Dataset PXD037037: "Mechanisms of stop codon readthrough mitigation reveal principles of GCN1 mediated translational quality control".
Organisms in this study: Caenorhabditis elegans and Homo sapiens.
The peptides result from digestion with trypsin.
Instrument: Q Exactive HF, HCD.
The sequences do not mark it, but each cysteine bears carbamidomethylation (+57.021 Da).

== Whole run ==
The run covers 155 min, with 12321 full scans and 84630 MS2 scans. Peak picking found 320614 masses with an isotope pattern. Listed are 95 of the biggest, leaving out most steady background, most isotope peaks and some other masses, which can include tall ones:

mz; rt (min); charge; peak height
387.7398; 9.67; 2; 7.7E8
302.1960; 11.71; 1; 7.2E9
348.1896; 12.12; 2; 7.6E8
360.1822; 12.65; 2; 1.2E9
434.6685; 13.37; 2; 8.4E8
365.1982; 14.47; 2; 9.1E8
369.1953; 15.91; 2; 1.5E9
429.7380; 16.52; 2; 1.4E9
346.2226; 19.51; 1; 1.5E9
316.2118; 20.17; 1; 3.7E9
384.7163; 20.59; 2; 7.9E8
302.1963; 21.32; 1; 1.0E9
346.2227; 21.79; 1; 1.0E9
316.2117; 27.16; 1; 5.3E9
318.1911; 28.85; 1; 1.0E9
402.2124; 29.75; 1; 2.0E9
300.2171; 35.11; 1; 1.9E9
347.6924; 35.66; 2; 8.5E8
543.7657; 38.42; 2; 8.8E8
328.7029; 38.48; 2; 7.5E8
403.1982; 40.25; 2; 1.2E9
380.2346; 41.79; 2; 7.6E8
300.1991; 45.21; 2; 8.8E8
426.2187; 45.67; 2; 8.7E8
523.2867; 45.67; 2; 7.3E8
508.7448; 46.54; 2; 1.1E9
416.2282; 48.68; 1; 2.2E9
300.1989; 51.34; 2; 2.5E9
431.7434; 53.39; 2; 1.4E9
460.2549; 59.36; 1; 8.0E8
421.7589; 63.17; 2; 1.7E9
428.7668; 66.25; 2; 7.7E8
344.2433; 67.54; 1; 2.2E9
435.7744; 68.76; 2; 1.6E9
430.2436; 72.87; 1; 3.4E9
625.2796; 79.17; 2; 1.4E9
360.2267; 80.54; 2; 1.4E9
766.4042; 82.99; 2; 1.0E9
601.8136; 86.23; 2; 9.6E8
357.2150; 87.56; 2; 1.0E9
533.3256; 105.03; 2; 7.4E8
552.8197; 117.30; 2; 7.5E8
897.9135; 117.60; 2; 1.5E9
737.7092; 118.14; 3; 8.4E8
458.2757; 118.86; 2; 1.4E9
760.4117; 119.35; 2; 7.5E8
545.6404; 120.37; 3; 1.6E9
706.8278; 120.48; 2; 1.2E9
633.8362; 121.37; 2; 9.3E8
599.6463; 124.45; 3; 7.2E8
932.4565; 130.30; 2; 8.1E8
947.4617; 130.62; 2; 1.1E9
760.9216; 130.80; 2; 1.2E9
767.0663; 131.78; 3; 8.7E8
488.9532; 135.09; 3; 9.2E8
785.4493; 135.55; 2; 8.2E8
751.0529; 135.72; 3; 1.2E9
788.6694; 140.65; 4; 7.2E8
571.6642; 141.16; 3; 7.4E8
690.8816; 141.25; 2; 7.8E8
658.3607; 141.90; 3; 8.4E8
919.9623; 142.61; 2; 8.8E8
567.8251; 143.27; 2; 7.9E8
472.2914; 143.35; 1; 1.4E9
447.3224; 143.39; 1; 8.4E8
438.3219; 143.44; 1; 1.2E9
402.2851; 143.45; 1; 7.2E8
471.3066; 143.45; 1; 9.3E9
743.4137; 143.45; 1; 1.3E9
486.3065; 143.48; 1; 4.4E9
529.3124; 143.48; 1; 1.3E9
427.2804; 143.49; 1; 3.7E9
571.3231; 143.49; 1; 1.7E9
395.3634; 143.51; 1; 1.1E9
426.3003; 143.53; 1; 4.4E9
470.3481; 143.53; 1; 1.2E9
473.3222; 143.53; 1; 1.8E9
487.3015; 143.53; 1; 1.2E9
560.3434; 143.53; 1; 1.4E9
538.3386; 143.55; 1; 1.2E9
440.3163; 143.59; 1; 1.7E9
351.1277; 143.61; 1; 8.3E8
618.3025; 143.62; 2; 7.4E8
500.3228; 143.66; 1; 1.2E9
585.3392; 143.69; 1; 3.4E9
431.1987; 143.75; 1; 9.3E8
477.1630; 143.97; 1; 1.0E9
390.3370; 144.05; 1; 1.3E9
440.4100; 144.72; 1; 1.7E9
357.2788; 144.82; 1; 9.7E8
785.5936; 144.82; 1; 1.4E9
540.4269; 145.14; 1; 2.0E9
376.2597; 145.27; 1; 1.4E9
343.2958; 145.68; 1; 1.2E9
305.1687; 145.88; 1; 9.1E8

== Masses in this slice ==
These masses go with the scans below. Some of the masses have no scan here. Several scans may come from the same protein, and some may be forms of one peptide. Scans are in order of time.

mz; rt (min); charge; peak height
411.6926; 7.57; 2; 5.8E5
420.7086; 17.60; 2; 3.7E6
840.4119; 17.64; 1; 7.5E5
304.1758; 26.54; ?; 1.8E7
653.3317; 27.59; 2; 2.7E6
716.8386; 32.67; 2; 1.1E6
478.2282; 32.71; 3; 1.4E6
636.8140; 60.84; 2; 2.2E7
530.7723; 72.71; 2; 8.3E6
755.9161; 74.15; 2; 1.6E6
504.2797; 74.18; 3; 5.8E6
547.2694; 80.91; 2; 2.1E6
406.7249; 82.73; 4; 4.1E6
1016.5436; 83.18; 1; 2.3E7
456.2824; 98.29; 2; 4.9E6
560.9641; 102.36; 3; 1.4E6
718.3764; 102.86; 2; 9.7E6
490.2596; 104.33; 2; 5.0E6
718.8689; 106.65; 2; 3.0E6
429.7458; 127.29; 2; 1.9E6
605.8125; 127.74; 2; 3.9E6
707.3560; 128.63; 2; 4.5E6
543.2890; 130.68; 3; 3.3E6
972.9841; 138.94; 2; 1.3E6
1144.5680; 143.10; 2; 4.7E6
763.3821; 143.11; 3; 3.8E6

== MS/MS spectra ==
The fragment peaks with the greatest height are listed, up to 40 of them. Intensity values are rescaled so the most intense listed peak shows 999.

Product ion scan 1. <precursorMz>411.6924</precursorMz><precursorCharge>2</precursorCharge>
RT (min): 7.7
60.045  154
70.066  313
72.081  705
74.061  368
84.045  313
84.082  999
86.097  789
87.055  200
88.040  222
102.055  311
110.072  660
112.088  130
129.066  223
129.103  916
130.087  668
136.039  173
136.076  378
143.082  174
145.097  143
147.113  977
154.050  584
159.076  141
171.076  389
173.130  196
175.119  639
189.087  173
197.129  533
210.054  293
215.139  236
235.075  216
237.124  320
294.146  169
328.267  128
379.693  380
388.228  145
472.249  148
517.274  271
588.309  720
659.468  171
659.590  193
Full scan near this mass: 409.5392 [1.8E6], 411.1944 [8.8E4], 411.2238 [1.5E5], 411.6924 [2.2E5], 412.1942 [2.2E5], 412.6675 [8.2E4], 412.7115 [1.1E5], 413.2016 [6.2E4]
First choice: SM[Oxidation]AEVNR
Confidence in the match: 70%
Also possible: something unlisted (30%)
Ions assigned: 588.309 = y5, 72.081 = immonium V, 175.119 = y1, 171.076 = b2-CH4SO, 379.693 = prec-CH4SO++, 84.045 = immonium E-H2O, 102.055 = immonium E, 517.274 = y4, 235.075 = b2, 87.055 = immonium N, 60.045 = a1, 388.228 = y3, 112.088 = immonium R-NH3

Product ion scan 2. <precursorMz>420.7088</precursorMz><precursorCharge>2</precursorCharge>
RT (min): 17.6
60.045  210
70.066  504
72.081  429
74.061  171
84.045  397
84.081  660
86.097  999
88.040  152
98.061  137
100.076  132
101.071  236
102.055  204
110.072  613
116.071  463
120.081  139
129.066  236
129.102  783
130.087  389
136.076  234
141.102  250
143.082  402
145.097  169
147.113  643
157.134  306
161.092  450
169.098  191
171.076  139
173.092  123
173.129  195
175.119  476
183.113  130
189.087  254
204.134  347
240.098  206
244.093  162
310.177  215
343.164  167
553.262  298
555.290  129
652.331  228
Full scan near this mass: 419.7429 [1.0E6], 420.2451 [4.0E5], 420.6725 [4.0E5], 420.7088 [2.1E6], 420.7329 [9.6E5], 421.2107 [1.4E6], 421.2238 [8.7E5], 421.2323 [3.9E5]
First choice: STVDQYK
Confidence in the match: 98%
Ions assigned: 129.102 = y1-H2O, 84.081 = immonium K-NH3, 147.113 = y1, 161.092 = a2, 72.081 = immonium V, 84.045 = immonium Q-NH3, 130.087 = y1-NH3, 553.262 = y4, 189.087 = b2, 101.071 = immonium Q, 136.076 = immonium Y, 652.331 = y5, 310.177 = y2, 60.045 = a1, 74.061 = immonium T, 343.164 = internal-VDQ, 88.040 = immonium D, 171.076 = b2-H2O

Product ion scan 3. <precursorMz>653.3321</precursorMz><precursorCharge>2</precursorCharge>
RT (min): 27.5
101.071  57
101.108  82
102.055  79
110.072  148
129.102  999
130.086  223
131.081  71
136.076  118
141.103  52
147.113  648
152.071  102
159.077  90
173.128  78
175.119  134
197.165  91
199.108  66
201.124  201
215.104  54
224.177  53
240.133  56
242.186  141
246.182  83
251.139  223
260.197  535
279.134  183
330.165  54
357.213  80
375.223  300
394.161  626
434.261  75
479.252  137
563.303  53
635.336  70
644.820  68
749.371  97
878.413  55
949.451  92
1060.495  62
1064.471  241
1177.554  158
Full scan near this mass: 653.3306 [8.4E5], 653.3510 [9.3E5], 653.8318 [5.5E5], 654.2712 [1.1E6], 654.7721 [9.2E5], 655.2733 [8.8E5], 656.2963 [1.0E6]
First choice: KLDAEGEETSVK
Confidence in the match: 99%
Ions assigned: 129.102 = y1-H2O, 147.113 = y1, 1064.471 = y10, 130.086 = y1-NH3, 1177.554 = y11, 242.186 = b2, 749.371 = y7, 949.451 = y9, 246.182 = y2, 101.108 = a1, 357.213 = b3, 102.055 = immonium E, 434.261 = y4, 644.820 = prec-NH3++, 1060.495 = b10, 878.413 = y8, 563.303 = y5, 224.177 = b2-H2O

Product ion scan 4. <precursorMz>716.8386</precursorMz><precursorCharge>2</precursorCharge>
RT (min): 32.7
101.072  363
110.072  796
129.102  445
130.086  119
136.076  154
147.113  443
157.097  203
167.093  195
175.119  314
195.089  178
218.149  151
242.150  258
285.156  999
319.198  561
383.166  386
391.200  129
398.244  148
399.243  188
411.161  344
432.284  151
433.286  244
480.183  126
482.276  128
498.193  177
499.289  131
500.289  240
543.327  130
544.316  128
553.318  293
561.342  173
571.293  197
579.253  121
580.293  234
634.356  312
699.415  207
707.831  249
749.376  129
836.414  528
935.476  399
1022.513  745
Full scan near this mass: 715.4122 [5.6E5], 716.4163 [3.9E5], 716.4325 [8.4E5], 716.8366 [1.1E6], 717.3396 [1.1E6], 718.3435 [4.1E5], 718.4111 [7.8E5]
First choice: DTGHSVSDATISSR
Confidence in the match: 99%
Ions assigned: 110.072 = immonium H, 1022.513 = y10, 836.414 = y8, 935.476 = y9, 383.166 = a4, 411.161 = b4, 175.119 = y1, 634.356 = y6, 707.831 = prec-H2O++, 580.293 = y11++, 571.293 = y11-H2O++, 167.093 = internal-GH-CO, 195.089 = internal-GH, 498.193 = b5, 749.376 = y7, 480.183 = b5-H2O, 579.253 = b6-H2O

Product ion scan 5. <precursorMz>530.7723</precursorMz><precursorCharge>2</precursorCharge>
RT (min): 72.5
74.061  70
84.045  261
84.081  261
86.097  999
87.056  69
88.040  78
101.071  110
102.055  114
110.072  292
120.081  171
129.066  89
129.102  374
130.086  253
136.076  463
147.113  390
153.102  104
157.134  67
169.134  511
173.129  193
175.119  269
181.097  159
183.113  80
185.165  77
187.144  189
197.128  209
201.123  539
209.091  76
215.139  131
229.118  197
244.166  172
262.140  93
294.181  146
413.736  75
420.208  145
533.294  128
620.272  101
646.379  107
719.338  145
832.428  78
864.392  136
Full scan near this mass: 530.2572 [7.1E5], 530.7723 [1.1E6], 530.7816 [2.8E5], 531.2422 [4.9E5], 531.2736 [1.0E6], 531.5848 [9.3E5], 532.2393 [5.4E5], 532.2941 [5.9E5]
First choice: DLIVCDTPK
Confidence in the match: 99%
Ions assigned: 86.097 = immonium L/I, 201.123 = a2, 147.113 = y1, 129.102 = y1-H2O, 84.081 = immonium K-NH3, 130.086 = y1-NH3, 229.118 = b2, 244.166 = y2, 719.338 = y6, 620.272 = y5, 832.428 = y7, 88.040 = a1, 74.061 = immonium T

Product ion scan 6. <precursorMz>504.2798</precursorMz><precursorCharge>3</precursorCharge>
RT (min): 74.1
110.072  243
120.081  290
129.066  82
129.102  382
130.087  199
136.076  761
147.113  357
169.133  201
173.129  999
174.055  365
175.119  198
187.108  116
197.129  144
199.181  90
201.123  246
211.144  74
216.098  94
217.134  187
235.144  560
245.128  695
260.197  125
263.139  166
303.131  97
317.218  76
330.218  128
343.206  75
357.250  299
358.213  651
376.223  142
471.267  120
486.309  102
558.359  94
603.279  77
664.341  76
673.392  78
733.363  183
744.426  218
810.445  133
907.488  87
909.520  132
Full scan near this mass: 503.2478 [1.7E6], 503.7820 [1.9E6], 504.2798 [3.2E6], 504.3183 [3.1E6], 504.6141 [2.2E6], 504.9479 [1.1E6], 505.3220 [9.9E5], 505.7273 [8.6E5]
First choice: SLSSQVVAAHGDIVK
Confidence in the match: 90%
Ions assigned: 173.129 = a2, 129.102 = y1-H2O, 147.113 = y1, 201.123 = b2, 110.072 = immonium H, 130.087 = y1-NH3, 810.445 = y8, 909.520 = y9, 303.131 = internal-SSQ

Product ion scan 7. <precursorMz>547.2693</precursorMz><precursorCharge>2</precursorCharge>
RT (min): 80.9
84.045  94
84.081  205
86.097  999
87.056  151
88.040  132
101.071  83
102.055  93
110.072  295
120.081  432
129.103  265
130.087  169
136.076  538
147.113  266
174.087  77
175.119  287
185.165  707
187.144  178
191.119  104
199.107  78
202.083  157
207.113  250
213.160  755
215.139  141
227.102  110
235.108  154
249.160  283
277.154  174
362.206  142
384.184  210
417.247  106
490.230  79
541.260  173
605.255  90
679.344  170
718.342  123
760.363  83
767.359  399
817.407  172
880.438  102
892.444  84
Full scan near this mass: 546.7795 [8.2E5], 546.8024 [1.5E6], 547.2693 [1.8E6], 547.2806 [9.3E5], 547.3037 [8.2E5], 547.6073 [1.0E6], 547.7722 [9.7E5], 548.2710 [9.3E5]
First choice: NSNVFDLER
Confidence in the match: 99%
Ions assigned: 86.097 = immonium L/I, 120.081 = immonium F, 175.119 = y1, 679.344 = y5, 202.083 = b2, 87.056 = a1, 88.040 = immonium D, 417.247 = y3, 84.045 = immonium E-H2O, 102.055 = immonium E, 892.444 = y7, 174.087 = a2

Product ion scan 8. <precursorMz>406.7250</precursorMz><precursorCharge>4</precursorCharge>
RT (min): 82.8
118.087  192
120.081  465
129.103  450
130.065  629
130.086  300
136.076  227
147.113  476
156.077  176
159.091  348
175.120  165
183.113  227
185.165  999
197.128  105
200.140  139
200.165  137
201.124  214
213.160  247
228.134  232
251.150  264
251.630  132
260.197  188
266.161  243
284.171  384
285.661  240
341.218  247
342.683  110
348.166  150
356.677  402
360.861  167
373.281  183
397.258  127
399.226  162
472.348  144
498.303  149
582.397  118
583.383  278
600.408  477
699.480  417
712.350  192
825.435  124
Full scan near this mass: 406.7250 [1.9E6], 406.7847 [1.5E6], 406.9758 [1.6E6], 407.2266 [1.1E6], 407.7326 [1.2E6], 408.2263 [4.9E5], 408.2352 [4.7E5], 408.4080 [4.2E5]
First choice: EVHLHNLPWTIHK
Confidence in the match: 90%
Ions assigned: 147.113 = y1, 129.103 = y1-H2O, 356.677 = b6-H2O++, 284.171 = y2, 159.091 = immonium W, 130.086 = y1-NH3, 266.161 = y2-H2O, 201.124 = a2, 712.350 = b6-H2O, 348.166 = b3-H2O, 498.303 = y4, 397.258 = y3, 825.435 = b7-H2O

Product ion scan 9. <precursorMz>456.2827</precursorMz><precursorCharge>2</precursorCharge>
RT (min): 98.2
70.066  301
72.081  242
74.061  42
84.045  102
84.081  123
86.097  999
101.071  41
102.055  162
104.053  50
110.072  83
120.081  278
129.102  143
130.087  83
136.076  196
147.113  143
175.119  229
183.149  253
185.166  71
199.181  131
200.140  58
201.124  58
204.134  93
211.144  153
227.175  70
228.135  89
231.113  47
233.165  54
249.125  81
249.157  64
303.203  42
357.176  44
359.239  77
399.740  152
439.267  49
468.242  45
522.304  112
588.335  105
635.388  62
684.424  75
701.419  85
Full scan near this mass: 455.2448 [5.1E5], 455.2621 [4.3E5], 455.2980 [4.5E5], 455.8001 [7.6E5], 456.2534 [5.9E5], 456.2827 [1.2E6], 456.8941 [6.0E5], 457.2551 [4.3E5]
First choice: LPLGDIVGK
Confidence in the match: 99%
Ions assigned: 86.097 = immonium L/I, 70.066 = immonium P, 183.149 = a2, 72.081 = immonium V, 211.144 = b2, 399.740 = y8++, 129.102 = y1-H2O, 147.113 = y1, 84.081 = immonium K-NH3, 588.335 = y6, 204.134 = y2, 701.419 = y7, 130.087 = y1-NH3, 303.203 = y3

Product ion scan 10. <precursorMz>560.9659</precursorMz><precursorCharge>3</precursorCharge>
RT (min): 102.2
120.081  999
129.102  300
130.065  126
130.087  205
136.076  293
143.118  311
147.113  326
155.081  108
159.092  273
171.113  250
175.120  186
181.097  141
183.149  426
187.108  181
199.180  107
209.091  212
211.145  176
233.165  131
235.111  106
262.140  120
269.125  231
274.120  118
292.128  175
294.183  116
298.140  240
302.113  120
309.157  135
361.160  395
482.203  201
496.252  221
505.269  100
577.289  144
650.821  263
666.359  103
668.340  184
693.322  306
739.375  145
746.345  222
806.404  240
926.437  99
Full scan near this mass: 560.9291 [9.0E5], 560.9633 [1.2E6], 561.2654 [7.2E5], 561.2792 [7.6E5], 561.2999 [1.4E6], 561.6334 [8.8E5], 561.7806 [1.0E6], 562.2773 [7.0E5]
First choice: VAPLPPNFVYSPHDK
Confidence in the match: 90%
Ions assigned: 120.081 = immonium F, 147.113 = y1, 143.118 = a2, 129.102 = y1-H2O, 136.076 = immonium Y, 650.821 = y11++, 171.113 = b2, 746.345 = y6, 496.252 = y4, 130.087 = y1-NH3, 309.157 = internal-PPN, 262.140 = y2, 666.359 = internal-PLPPNF

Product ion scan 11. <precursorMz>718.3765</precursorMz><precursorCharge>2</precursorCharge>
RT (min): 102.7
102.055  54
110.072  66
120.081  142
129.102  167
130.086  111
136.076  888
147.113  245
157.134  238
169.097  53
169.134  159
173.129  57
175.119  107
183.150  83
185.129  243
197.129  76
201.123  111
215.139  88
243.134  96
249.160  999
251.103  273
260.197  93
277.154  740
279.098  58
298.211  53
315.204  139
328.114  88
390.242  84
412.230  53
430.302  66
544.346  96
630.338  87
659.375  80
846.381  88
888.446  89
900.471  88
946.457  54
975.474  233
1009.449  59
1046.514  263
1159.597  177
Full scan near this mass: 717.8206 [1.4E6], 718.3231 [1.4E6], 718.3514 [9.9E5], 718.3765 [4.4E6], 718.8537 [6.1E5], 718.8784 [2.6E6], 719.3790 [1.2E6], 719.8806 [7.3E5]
First choice: LYLASNDDNGLLK
Confidence in the match: 99%
Ions assigned: 249.160 = a2, 136.076 = immonium Y, 277.154 = b2, 1046.514 = y10, 147.113 = y1, 185.129 = internal-LA, 157.134 = internal-LA-CO, 975.474 = y9, 1159.597 = y11, 129.102 = y1-H2O, 130.086 = y1-NH3, 544.346 = y5, 260.197 = y2, 888.446 = y8, 390.242 = b3, 659.375 = y6, 430.302 = y4

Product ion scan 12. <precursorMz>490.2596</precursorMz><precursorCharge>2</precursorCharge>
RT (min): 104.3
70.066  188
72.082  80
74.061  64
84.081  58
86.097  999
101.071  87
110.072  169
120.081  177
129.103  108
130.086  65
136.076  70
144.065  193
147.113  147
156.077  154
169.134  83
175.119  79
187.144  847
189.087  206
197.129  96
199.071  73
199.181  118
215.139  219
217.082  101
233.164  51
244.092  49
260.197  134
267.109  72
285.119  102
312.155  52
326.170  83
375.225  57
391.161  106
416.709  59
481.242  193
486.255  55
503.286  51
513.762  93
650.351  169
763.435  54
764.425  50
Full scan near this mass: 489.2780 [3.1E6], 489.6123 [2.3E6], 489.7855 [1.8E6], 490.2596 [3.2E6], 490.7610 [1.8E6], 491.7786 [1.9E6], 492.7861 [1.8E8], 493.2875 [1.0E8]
First choice: DTLFQDLK
Confidence in the match: 95%
Ions assigned: 86.097 = immonium L/I, 187.144 = internal-TL-CO, 215.139 = internal-TL, 189.087 = a2, 120.081 = immonium F, 650.351 = y5, 147.113 = y1, 260.197 = y2, 129.103 = y1-H2O, 391.161 = internal-FQD, 217.082 = b2, 197.129 = internal-TL-H2O, 101.071 = immonium Q, 199.071 = b2-H2O, 130.086 = y1-NH3, 74.061 = immonium T, 84.081 = immonium K-NH3, 375.225 = y3, 486.255 = y4-NH3, 763.435 = y6, 312.155 = b3-H2O, 503.286 = y4, 244.092 = internal-QD

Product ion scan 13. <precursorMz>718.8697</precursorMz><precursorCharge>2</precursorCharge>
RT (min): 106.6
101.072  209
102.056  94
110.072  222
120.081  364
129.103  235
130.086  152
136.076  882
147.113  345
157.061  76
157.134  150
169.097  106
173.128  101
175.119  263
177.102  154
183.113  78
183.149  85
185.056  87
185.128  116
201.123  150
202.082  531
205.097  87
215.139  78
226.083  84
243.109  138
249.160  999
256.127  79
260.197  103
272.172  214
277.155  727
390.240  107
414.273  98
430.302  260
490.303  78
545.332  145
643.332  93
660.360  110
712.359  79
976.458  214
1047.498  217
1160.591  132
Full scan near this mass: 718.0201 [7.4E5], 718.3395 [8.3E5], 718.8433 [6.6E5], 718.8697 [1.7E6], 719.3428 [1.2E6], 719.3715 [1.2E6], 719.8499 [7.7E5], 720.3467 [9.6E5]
Against scan 11, the neutral mass is about 0.99 Da heavier. The peaks in common include that scan's b2, b3, y1, y2 and y4. Shifted by that mass: scan 11's y5 to 545.332, y6 to 660.360, y9 to 976.458, y10 to 1047.498, y11 to 1160.591.
First choice: LYLASNDDN[Deamidated]GLLK
Confidence in the match: 98%
Ions assigned: 249.160 = a2, 136.076 = immonium Y, 277.155 = b2, 202.082 = internal-SN, 147.113 = y1, 430.302 = y4, 129.103 = y1-H2O, 1047.498 = y10, 976.458 = y9, 130.086 = y1-NH3, 157.134 = internal-LA-CO, 545.332 = y5, 1160.591 = y11, 185.128 = internal-LA, 660.360 = y6, 390.240 = b3, 260.197 = y2, 643.332 = y6-NH3

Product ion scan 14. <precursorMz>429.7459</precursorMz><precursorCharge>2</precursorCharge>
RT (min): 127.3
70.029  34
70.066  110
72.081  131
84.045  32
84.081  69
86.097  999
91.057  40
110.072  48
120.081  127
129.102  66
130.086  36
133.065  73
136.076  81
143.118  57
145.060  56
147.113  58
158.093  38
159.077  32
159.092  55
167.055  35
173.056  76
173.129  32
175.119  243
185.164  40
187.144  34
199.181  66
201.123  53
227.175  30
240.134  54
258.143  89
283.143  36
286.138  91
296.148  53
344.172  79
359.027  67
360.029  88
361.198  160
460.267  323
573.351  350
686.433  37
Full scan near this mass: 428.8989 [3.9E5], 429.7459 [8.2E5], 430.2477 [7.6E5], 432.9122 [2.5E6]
First choice: N[Deamidated]GLLVWR
Confidence in the match: 98%
Ions assigned: 86.097 = immonium L/I, 573.351 = y4, 460.267 = y3, 175.119 = y1, 361.198 = y2, 72.081 = immonium V, 286.138 = b3, 258.143 = a3, 344.172 = y2-NH3, 173.056 = b2, 199.181 = internal-LL-CO, 145.060 = a2, 159.092 = immonium W, 158.093 = y1-NH3, 686.433 = y5, 227.175 = internal-LL

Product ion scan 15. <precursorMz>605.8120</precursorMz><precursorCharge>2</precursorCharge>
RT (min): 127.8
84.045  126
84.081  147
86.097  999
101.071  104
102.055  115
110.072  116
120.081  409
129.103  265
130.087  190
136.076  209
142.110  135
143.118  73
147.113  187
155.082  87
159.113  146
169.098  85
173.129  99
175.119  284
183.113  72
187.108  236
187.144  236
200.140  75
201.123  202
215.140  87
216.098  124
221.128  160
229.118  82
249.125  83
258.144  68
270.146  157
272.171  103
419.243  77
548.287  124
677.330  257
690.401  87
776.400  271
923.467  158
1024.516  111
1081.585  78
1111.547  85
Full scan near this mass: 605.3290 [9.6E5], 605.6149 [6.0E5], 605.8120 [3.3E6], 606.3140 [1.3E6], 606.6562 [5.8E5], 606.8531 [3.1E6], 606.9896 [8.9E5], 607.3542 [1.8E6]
First choice: VSTFVEEMLR
Confidence in the match: 99%
Ions assigned: 86.097 = immonium L/I, 120.081 = immonium F, 175.119 = y1, 776.400 = y6, 677.330 = y5, 187.108 = b2, 201.123 = internal-VE-CO, 221.128 = internal-TF-CO, 923.467 = y7, 270.146 = b3-H2O, 159.113 = a2, 84.045 = immonium E-H2O, 548.287 = y4, 102.055 = immonium E, 1024.516 = y8, 1111.547 = y9, 169.098 = b2-H2O, 249.125 = internal-TF, 229.118 = internal-VE, 419.243 = y3

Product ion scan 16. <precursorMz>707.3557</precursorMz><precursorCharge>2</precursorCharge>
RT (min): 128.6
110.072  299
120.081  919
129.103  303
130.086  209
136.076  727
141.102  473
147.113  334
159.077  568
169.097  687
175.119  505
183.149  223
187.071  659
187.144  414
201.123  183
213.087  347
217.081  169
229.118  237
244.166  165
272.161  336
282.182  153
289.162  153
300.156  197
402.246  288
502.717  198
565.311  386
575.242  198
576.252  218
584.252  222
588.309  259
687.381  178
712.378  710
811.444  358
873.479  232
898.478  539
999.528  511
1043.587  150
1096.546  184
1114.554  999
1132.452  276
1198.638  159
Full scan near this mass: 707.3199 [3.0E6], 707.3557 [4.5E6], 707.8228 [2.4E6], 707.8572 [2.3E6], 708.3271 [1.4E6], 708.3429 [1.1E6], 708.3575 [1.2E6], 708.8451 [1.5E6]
First choice: DAIDTSVFYLNR
Confidence in the match: 99%
Ions assigned: 1114.554 = y9, 120.081 = immonium F, 136.076 = immonium Y, 712.378 = y5, 187.071 = b2, 159.077 = a2, 898.478 = y7, 999.528 = y8, 175.119 = y1, 565.311 = y4, 811.444 = y6, 272.161 = a3, 402.246 = y3, 229.118 = internal-ID, 300.156 = b3, 1096.546 = y9-H2O, 201.123 = internal-ID-CO, 217.081 = internal-DT, 289.162 = y2

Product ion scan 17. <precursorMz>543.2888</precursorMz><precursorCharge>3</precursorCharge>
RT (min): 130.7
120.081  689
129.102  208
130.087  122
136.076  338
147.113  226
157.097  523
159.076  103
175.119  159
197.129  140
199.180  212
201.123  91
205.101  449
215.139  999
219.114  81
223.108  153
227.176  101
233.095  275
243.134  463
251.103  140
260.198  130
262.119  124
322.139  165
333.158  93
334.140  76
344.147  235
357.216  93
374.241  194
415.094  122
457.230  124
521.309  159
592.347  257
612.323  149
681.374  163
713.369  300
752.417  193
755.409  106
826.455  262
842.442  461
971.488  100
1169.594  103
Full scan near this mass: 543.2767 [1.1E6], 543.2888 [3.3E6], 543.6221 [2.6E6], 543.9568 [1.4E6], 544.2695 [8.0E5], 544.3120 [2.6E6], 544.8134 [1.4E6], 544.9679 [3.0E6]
First choice: TMILDDILTAQHTR
Confidence in the match: 90%
Ions assigned: 205.101 = a2, 713.369 = y6, 233.095 = b2, 826.455 = y7, 175.119 = y1, 612.323 = y5, 1169.594 = y10

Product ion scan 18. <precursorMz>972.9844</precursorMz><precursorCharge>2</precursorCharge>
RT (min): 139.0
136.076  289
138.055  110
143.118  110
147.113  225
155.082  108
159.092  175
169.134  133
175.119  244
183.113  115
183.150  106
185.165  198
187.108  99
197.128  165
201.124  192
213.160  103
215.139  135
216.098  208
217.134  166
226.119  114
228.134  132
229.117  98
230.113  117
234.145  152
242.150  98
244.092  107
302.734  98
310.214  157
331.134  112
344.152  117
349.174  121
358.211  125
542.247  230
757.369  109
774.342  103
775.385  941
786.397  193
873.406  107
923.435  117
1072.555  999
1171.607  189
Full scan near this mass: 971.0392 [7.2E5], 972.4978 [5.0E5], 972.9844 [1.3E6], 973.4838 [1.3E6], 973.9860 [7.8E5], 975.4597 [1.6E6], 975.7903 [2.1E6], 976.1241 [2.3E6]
First choice: LSDGASGWVPSIPTDIDSK
Confidence in the match: 90%
Ions assigned: 1072.555 = y10, 775.385 = y7, 542.247 = internal-PTDID, 147.113 = y1, 216.098 = internal-GAS, 201.124 = b2, 159.092 = immonium W, 197.128 = internal-VP, 234.145 = y2, 169.134 = internal-VP-CO, 349.174 = y3, 183.113 = b2-H2O, 757.369 = y7-H2O, 873.406 = b9, 244.092 = internal-DGA, 774.342 = b8, 229.117 = internal-DI

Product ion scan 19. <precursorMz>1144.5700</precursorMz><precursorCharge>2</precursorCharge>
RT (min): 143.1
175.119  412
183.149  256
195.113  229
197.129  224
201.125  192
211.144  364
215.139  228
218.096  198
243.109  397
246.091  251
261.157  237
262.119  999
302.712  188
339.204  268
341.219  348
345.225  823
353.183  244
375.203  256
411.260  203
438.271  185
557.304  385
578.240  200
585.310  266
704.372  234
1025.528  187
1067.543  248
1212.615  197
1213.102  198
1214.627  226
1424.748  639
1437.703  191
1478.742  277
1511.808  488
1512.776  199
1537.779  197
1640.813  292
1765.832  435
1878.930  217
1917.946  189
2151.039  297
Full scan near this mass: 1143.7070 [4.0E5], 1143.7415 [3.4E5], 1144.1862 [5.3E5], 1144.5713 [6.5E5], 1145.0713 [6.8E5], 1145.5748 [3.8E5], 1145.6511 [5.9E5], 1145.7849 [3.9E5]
First choice: EIQNYESPLFLSYFPDGIR
Confidence in the match: 99%
Ions assigned: 345.225 = y3, 1424.748 = y12, 1511.808 = y13, 175.119 = y1, 557.304 = y5, 1640.813 = y14, 1067.543 = y9, 353.183 = b3-H2O, 704.372 = y6, 215.139 = a2, 1214.627 = y10, 1917.946 = y16

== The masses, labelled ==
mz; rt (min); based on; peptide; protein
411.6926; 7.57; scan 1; SM[Oxidation]AEVNR (uncertain); hum-5, if the peptide is right
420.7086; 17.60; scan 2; STVDQYK; hum-5
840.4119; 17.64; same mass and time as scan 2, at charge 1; STVDQYK; hum-5
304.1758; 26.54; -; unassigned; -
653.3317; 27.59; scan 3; KLDAEGEETSVK; T-complex protein 11-like protein 1 (G5ECL1)
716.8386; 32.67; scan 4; DTGHSVSDATISSR; glit-1
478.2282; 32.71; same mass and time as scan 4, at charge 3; DTGHSVSDATISSR; glit-1
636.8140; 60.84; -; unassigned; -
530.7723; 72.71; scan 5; DLIVCDTPK; car-1
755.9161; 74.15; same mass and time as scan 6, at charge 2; SLSSQVVAAHGDIVK; hum-5
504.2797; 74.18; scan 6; SLSSQVVAAHGDIVK; hum-5
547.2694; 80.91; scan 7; NSNVFDLER; hum-5
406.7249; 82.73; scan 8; EVHLHNLPWTIHK; glit-1
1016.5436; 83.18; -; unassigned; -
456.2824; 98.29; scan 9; LPLGDIVGK; glit-1
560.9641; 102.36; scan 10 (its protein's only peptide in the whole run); VAPLPPNFVYSPHDK; cuti-1 (rests on one peptide)
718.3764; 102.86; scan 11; LYLASNDDNGLLK; CUB_2 domain-containing protein (Q9N4X1)
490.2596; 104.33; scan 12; DTLFQDLK; hum-5
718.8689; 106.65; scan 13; LYLASNDDN[Deamidated]GLLK; CUB_2 domain-containing protein (Q9N4X1)
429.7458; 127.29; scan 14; N[Deamidated]GLLVWR; gsnl-1
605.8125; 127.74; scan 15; VSTFVEEMLR; T-complex protein 11-like protein 1 (G5ECL1)
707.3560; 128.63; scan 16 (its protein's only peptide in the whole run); DAIDTSVFYLNR; cas-2 (rests on one peptide)
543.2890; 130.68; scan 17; TMILDDILTAQHTR; T-complex protein 11-like protein 1 (G5ECL1)
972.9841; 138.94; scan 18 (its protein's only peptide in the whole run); LSDGASGWVPSIPTDIDSK; Anaphase-promoting complex subunit 10 (Q2WF61) (rests on one peptide)
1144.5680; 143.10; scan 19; EIQNYESPLFLSYFPDGIR; gsnl-1
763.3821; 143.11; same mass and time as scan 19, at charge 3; EIQNYESPLFLSYFPDGIR; gsnl-1

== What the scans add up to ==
- Scans 2, 6, 7 and 12: 4 peptides of Myosin IA (hum-5, G5ECZ0). These scans cover residues 63-69, 321-335, 529-536 and 601-609 of its 1017 residues. Scan 1 may belong here too.
- Scans 3, 15 and 17: 3 peptides of T-complex protein 11-like protein 1 (CELE_M05D6.2, G5ECL1). These scans cover residues 132-145, 273-284 and 437-446 of its 521 residues.
- Scans 4, 8 and 9: 3 peptides of Neuroligin-like protein glit-1 (glit-1, Q20826). These scans cover residues 59-80 and 706-719 of its 730 residues.
- Scans 14 and 19: 2 peptides of Gelsolin-like protein 1 (gsnl-1, Q21253). These scans cover residues 17-23 and 95-113 of its 475 residues.